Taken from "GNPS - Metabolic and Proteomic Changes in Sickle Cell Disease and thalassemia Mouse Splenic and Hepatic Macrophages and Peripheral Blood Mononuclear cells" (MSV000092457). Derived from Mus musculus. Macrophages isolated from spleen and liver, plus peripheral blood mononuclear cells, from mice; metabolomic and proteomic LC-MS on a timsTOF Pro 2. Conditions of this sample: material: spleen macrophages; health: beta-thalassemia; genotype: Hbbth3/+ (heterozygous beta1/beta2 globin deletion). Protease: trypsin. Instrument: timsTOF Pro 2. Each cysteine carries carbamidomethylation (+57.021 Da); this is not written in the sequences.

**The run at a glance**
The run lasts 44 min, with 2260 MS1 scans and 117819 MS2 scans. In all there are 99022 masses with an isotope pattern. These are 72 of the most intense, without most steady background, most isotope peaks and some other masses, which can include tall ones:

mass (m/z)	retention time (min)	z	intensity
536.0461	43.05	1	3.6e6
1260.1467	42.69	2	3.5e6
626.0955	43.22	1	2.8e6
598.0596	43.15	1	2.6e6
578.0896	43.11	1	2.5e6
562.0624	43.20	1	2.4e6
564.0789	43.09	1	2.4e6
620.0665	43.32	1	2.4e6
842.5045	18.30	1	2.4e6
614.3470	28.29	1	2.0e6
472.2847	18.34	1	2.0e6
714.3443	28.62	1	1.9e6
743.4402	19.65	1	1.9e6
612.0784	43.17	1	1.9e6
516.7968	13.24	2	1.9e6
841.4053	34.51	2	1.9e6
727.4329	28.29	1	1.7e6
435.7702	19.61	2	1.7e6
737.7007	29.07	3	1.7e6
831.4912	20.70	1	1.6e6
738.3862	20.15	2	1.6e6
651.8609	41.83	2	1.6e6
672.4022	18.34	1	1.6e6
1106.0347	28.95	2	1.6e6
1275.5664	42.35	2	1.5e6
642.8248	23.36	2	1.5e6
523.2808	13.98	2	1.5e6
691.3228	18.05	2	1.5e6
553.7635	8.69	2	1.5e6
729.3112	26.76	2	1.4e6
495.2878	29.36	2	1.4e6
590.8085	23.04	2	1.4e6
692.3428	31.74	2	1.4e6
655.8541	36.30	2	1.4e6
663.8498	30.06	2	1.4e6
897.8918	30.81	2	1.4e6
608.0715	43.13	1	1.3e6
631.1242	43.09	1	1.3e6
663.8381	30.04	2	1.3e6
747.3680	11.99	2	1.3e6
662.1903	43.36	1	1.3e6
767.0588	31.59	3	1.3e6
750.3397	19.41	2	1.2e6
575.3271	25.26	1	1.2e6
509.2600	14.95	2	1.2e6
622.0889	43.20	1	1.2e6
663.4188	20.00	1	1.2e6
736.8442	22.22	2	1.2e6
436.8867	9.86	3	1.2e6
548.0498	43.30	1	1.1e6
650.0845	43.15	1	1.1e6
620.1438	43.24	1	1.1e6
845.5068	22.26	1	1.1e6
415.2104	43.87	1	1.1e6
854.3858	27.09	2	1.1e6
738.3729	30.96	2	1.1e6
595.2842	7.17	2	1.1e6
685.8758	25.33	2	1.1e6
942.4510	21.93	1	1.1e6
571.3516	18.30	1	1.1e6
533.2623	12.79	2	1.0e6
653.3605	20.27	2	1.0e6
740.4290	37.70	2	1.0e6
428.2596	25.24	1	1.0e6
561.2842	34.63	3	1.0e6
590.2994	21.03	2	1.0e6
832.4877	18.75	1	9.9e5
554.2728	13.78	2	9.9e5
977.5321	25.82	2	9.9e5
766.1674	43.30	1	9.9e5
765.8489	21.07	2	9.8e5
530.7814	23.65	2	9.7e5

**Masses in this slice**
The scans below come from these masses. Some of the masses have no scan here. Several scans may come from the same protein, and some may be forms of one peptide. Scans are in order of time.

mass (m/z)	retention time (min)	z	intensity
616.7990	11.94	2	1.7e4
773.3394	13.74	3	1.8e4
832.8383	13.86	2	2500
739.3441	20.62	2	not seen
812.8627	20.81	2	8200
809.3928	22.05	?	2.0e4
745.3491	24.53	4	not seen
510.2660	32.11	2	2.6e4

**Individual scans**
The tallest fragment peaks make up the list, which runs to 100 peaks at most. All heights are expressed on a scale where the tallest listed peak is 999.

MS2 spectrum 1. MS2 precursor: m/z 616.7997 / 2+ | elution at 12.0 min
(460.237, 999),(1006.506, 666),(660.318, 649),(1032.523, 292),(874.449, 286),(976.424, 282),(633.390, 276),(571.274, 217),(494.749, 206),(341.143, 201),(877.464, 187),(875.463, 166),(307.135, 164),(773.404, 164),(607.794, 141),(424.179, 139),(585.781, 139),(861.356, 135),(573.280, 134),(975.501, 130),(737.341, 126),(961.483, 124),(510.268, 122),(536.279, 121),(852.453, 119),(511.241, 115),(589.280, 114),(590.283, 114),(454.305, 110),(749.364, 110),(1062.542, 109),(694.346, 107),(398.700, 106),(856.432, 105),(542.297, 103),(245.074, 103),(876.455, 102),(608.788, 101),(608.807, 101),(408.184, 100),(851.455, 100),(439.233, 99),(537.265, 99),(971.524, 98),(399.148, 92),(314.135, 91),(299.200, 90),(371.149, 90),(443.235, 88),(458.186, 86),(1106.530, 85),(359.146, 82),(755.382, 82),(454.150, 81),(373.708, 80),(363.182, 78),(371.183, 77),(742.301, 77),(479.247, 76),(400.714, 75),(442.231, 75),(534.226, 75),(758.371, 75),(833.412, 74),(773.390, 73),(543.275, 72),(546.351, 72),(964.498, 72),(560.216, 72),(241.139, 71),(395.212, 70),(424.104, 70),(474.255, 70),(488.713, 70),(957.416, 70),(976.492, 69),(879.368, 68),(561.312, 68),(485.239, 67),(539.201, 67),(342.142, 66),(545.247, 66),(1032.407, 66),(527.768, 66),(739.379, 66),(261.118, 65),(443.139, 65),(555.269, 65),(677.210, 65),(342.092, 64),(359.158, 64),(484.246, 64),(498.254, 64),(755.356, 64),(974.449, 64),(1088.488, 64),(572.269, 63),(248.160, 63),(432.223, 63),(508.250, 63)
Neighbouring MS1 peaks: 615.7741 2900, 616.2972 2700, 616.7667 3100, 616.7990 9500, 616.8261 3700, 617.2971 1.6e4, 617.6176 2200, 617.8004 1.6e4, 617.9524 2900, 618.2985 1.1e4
Proposed sequence: AEGTTIAEPDTK (confidence 99%)
Fragment matches: 460.237 is y4, 660.318 is y6, 1032.523 is y10, 874.449 is y8, 571.274 is y5-H2O, 341.143 is b4-H2O, 773.404 is y7, 607.794 is prec-H2O²⁺, 573.280 is b6, 975.501 is y9, 589.280 is y5, 856.432 is y8-H2O, 314.135 is PDT internal, 755.382 is y7-H2O, 363.182 is y3, 479.247 is y9-H2O²⁺, 442.231 is y4-H2O, 555.269 is b6-H2O, 359.158 is b4, 755.356 is b8-H2O, 248.160 is y2, 508.250 is y10-NH3²⁺

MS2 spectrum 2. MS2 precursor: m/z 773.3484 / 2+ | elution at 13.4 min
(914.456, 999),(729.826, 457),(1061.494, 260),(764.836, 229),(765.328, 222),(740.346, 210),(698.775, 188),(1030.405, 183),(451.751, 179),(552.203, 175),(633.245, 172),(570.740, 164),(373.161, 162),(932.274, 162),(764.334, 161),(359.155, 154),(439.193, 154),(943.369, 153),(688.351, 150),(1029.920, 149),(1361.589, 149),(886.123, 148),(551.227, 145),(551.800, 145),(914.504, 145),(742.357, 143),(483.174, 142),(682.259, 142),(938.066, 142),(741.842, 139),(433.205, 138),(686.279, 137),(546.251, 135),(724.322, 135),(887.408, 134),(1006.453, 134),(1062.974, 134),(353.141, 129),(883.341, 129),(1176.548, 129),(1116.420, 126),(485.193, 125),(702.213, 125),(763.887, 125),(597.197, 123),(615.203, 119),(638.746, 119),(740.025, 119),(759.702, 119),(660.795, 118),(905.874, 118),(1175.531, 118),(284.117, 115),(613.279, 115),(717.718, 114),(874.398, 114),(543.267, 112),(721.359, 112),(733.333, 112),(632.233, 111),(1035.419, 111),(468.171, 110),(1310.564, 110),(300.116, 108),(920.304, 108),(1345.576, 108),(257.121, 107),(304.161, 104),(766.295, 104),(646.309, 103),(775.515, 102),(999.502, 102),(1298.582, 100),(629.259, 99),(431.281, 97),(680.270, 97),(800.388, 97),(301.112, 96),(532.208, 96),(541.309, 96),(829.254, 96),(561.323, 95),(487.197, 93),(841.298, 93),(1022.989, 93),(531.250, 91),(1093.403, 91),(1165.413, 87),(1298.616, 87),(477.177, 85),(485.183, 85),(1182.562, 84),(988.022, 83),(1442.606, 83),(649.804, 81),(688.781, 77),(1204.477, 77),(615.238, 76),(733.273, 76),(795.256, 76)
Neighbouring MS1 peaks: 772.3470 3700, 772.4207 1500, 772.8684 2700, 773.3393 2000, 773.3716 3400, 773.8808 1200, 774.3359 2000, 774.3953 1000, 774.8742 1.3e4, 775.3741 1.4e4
Proposed sequence: SPDANM(+15.99)PEEEGVVR (confidence 99%)
Fragment matches: 914.456 is y8, 729.826 is y13²⁺, 1061.494 is y9, 764.836 is prec-NH3²⁺, 764.334 is prec-H2O²⁺, 688.351 is y6, 1361.589 is y12, 353.141 is b4-H2O, 1116.420 is b10, 485.193 is b5, 615.203 is b6-NH3, 1175.531 is y10, 632.233 is b6, 468.171 is b5-NH3, 300.116 is b3, 800.388 is y7-NH3, 301.112 is DAN internal, 541.309 is y5-H2O, 841.298 is b8-NH3, 531.250 is y9²⁺, 485.183 is PEEE internal, 1182.562 is y11-CH4SO

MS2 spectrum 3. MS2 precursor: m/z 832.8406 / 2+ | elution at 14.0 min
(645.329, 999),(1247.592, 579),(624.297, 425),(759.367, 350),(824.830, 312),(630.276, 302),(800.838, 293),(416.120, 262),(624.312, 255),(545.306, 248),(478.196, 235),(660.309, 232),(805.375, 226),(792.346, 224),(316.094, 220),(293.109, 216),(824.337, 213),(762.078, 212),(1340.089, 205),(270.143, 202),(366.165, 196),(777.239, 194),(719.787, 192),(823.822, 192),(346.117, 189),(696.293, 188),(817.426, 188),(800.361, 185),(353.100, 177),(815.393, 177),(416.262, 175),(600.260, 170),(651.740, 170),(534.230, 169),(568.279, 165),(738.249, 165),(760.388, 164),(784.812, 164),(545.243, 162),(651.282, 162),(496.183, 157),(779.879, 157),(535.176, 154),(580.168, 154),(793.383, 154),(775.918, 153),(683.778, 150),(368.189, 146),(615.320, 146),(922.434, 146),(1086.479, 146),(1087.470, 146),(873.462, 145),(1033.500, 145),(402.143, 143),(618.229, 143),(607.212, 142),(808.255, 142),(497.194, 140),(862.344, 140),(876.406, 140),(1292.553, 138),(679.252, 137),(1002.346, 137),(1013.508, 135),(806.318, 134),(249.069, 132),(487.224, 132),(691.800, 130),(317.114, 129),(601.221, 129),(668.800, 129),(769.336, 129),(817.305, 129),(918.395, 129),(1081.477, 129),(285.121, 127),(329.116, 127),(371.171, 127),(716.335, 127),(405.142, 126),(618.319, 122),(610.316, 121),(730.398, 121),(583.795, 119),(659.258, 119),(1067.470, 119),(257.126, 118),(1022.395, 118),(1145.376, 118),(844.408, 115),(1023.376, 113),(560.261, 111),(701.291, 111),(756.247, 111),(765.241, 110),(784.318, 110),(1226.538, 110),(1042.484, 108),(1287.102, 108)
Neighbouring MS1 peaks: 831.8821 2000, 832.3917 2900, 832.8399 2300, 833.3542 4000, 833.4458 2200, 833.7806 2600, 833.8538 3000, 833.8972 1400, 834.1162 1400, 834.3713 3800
Proposed sequence: SCQGM(+15.99)YETM(+15.99)EQLR (confidence 90%)
Fragment matches: 800.838 is prec-CH4SO²⁺, 416.120 is b4-NH3, 545.306 is y4, 824.337 is prec-NH3²⁺, 823.822 is prec-H2O²⁺, 416.262 is y3, 793.383 is y6, 922.434 is y7, 679.252 is b6-CH4SO, 1067.470 is y8-H2O

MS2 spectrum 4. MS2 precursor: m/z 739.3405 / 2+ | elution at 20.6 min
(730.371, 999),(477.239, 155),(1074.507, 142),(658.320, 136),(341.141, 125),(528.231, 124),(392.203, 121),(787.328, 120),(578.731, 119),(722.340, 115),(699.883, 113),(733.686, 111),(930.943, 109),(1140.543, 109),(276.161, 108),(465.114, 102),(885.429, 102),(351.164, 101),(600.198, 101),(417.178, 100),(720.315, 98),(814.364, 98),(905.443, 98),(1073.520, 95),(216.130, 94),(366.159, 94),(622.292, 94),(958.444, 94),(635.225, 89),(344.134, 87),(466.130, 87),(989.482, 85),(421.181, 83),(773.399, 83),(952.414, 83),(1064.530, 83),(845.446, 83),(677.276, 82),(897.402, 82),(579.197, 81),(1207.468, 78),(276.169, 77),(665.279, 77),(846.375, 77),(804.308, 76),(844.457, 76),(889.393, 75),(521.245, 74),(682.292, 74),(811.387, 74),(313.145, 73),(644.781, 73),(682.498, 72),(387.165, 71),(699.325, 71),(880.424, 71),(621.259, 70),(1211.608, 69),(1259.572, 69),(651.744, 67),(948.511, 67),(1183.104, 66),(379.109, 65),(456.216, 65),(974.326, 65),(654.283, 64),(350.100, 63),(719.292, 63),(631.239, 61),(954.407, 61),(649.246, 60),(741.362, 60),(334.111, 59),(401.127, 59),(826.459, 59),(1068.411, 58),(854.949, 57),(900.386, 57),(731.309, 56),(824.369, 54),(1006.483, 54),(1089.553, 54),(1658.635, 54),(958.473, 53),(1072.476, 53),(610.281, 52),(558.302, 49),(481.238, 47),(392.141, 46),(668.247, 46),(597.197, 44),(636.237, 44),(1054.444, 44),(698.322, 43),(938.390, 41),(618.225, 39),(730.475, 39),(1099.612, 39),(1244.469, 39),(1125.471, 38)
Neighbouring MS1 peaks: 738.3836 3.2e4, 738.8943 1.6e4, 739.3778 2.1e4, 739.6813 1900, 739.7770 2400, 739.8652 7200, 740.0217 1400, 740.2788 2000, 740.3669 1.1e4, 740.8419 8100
Proposed sequence: AVSM(+15.99)DDIPIEDTR (confidence 99%)
Fragment matches: 730.371 is y6, 1073.520 is y9, 958.444 is b9, 635.225 is b6, 276.169 is y2, 387.165 is b4-H2O, 654.283 is y11²⁺, 958.473 is y8

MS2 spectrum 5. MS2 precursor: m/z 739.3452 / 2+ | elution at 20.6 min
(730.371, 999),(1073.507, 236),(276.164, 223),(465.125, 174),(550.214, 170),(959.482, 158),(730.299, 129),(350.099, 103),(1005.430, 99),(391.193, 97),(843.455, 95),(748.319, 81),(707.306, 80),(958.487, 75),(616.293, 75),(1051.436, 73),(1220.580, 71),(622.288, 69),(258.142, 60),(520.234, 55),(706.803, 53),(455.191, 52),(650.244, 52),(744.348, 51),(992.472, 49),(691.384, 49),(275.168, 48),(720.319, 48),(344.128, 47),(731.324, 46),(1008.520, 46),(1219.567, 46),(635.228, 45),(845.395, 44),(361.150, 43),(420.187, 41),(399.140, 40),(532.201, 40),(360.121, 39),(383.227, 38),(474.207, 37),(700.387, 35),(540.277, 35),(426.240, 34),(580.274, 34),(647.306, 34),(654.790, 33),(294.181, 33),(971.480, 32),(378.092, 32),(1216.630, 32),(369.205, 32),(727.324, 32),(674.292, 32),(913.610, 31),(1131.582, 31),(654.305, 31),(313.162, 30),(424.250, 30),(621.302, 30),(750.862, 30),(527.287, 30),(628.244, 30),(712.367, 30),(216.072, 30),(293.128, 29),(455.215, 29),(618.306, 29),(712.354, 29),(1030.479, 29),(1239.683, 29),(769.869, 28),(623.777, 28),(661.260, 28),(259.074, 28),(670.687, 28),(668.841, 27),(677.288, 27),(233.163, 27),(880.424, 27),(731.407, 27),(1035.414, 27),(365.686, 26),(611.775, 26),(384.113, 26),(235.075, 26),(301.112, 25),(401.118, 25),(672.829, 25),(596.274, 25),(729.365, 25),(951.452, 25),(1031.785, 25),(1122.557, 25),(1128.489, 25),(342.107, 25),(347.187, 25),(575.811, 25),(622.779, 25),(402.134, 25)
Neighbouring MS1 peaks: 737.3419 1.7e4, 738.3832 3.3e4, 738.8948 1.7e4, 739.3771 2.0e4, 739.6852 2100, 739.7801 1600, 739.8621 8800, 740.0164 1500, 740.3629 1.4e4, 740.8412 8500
Same precursor as scan 4 and at about the same time. Shared peaks include that scan's b6, y2, y6, y8 and y9.
Proposed sequence: AVSM(+15.99)DDIPIEDTR (confidence 99%)
Fragment matches: 730.371 is y6, 1073.507 is y9, 276.164 is y2, 465.125 is SM(+15.99)DD internal, 730.299 is b7-H2O, 350.099 is SM(+15.99)D internal, 391.193 is y3, 843.455 is y7, 748.319 is b7, 958.487 is y8, 616.293 is y5-NH3, 622.288 is y11-CH4SO²⁺, 258.142 is b3, 520.234 is y4, 720.319 is a7, 635.228 is b6, 654.305 is y11²⁺, 712.367 is y6-H2O, 455.215 is PIED internal, 365.686 is y6²⁺

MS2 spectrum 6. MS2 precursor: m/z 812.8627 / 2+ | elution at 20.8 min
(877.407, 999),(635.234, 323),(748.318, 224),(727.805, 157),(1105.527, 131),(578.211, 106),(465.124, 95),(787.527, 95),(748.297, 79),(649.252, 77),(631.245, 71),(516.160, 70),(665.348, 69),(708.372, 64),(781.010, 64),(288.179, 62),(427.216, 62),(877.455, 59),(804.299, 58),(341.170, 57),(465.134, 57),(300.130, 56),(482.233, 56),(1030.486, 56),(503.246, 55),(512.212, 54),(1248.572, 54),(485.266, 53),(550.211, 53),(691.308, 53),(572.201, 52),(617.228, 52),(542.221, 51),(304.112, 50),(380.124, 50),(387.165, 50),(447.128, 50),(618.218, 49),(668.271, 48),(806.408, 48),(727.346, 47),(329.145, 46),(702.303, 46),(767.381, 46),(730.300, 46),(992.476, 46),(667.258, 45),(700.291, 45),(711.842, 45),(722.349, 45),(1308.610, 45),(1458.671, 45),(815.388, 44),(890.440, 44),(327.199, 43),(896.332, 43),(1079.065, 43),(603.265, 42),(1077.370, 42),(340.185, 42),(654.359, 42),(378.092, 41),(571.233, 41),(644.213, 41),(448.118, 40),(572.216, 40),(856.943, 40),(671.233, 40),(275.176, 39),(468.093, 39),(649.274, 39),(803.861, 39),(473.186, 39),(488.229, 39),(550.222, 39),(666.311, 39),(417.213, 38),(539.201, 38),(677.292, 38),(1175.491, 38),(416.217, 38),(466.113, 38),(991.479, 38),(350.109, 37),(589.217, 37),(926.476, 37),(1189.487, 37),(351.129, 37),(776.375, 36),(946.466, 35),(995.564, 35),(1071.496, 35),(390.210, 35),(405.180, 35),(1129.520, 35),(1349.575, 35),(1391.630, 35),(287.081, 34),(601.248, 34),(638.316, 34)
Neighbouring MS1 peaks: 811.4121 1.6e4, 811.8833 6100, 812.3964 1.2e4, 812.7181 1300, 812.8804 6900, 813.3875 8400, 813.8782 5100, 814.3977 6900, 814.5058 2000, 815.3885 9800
Against scan 5, this peptide measures about 147.04 Da heavier. The peaks in common include that scan's b6 and b7. Shifted by that mass: scan 5's b3 to 405.180 (b4 here), y6 to 877.407 (y7 here), y8 to 1105.527 (y9 here).
Proposed sequence: AVSM(+15.99)DDIPIEDTRM(+15.99) (confidence 90%)
Fragment matches: 877.407 is y7, 635.234 is b6, 748.318 is b7, 727.805 is y12²⁺, 1105.527 is y9, 617.228 is b6-H2O, 387.165 is b4-H2O, 730.300 is b7-H2O, 340.185 is PIE internal, 571.233 is b6-CH4SO, 803.861 is prec-H2O²⁺, 405.180 is b4, 1349.575 is y11-H2O

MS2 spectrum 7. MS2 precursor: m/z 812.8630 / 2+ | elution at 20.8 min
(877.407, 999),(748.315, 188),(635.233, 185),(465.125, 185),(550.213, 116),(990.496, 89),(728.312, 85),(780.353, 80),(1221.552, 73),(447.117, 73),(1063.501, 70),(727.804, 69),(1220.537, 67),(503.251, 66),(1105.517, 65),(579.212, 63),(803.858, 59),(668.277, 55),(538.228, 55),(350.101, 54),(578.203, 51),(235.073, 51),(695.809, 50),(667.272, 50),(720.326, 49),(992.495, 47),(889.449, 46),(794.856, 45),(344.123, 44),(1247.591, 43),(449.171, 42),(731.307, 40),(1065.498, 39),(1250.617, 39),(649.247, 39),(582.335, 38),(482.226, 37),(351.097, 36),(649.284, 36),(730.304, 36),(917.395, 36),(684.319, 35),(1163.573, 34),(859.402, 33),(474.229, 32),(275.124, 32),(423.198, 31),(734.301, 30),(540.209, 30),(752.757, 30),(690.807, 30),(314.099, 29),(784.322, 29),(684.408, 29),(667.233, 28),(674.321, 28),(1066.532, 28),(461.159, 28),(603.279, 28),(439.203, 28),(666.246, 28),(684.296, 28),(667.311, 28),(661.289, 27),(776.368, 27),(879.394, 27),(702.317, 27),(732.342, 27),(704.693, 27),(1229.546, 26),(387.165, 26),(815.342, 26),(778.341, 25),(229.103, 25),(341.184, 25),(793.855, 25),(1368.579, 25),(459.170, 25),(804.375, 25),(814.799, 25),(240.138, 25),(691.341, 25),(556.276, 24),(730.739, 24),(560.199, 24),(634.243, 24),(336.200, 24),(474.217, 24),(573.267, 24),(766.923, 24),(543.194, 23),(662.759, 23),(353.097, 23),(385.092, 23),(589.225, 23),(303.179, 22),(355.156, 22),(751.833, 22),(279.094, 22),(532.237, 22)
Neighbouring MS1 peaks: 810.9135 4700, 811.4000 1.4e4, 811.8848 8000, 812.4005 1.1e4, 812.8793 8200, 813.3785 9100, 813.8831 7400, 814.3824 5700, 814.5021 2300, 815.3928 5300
The same precursor as scan 6 and at about the same time. Shared peaks include that scan's b6, b7, y7, y9 and y12²⁺.
Proposed sequence: AVSM(+15.99)DDIPIEDTRM(+15.99) (confidence 99%)
Fragment matches: 877.407 is y7, 748.315 is b7, 635.233 is b6, 465.125 is SM(+15.99)DD internal, 990.496 is y8, 780.353 is y6, 727.804 is y12²⁺, 1220.537 is y10, 1105.517 is y9, 803.858 is prec-H2O²⁺, 538.228 is y4, 350.101 is SM(+15.99)D internal, 235.073 is SM(+15.99) internal, 695.809 is y12-CH4SO²⁺, 667.272 is y5, 720.326 is a7, 449.171 is VSM(+15.99)D internal, 730.304 is b7-H2O, 684.319 is b7-CH4SO, 859.402 is y7-H2O, 474.229 is y4-CH4SO, 423.198 is y3, 439.203 is y7²⁺, 684.296 is y11²⁺, 387.165 is b4-H2O, 240.138 is b3-H2O

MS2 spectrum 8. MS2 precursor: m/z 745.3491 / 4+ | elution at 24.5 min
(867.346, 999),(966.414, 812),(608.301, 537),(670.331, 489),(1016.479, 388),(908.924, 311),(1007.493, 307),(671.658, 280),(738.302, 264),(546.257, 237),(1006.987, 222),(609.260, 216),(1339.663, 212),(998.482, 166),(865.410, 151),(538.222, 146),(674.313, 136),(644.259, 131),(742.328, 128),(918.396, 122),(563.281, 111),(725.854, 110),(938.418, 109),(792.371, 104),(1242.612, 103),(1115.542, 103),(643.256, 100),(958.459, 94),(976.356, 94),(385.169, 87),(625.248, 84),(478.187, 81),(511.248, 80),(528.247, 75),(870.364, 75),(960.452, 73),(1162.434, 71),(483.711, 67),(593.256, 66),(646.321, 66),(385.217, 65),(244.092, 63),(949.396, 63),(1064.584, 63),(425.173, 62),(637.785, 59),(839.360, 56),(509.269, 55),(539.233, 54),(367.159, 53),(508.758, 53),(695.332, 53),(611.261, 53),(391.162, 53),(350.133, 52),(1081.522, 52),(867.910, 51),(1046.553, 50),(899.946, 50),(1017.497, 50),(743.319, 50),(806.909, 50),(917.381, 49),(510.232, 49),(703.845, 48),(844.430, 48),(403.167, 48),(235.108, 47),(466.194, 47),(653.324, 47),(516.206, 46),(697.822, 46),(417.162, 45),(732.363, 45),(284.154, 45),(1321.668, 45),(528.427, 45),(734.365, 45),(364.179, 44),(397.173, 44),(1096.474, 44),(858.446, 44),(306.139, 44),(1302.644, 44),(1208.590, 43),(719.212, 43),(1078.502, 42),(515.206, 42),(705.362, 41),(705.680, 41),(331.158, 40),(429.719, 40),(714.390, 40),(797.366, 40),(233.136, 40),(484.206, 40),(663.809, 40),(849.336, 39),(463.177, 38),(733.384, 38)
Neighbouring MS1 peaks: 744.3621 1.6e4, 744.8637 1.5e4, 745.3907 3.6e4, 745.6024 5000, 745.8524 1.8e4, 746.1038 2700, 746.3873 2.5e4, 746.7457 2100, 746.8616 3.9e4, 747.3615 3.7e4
Proposed sequence: SHPSEAEEVPVSFDQPPEGTHLPSYNK (confidence 99%)
Fragment matches: 867.346 is b8, 966.414 is b9, 608.301 is y5, 670.331 is y12²⁺, 908.924 is y16²⁺, 1007.493 is y18²⁺+i, 671.658 is y18³⁺, 738.302 is b7, 546.257 is PVSFD internal, 1006.987 is y18²⁺, 609.260 is b6, 1339.663 is y12, 998.482 is y18-NH3²⁺, 865.410 is y15²⁺, 538.222 is b5, 674.313 is PVSFDQ internal, 725.854 is y13-NH3²⁺, 938.418 is a9, 1242.612 is y11, 643.256 is PSEAEE internal, 958.459 is y17²⁺, 385.169 is PSEA internal, 511.248 is y4, 528.247 is y14³⁺, 483.711 is b9²⁺, 244.092 is DQ internal, 425.173 is b8-H2O²⁺, 508.758 is y9²⁺, 391.162 is FDQ internal, 350.133 is SFD internal, 510.232 is a5, 235.108 is SF internal, 417.162 is SEAE internal, 1321.668 is y12-H2O, 734.365 is y13²⁺, 858.446 is y7, 429.719 is y7²⁺, 849.336 is b8-H2O

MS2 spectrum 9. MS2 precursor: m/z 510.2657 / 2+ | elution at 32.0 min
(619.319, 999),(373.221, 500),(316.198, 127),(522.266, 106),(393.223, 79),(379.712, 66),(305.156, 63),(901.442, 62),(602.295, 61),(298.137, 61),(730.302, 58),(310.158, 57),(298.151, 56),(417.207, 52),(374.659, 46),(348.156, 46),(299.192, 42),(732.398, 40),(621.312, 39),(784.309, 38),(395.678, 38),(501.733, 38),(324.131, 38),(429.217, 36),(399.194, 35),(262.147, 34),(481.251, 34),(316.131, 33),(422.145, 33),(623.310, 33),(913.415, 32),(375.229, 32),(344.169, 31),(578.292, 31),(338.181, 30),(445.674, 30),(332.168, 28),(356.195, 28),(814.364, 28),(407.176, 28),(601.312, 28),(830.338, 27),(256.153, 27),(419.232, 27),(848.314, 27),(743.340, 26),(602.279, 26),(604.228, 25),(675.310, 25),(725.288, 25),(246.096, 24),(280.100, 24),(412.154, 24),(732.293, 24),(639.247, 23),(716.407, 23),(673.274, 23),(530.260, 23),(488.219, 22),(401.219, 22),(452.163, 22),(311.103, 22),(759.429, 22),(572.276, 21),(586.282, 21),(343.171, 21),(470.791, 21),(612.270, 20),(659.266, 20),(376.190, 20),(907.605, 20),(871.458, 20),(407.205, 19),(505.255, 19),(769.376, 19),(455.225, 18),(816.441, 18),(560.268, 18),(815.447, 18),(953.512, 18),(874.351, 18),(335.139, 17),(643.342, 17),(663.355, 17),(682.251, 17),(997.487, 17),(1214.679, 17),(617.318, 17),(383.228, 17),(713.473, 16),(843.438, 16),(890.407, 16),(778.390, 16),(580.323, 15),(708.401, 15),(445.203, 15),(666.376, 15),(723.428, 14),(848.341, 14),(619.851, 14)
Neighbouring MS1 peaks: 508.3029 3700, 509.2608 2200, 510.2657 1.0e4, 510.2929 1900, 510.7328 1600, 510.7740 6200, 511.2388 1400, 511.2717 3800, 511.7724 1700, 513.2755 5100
Proposed sequence: no peptide assigned

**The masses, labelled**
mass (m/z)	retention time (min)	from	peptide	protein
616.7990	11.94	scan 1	AEGTTIAEPDTK	Rcsd1
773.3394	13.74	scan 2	SPDANM(+15.99)PEEEGVVR	Rcsd1
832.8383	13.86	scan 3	SCQGM(+15.99)YETM(+15.99)EQLR	Tbc1d10b
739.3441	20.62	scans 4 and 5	AVSM(+15.99)DDIPIEDTR	Rcsd1
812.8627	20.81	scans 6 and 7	AVSM(+15.99)DDIPIEDTRM(+15.99)	Rcsd1
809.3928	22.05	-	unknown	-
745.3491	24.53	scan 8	SHPSEAEEVPVSFDQPPEGTHLPSYNK	Rcsd1
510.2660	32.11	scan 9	unknown	-

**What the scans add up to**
- Scans 1, 2, 4, 5, 6, 7 and 8: 5 peptides of CapZ-interacting protein (Rcsd1, Q3UZA1). These scans cover residues 132-158, 333-346, 357-368 and 399-412 of its 412 residues.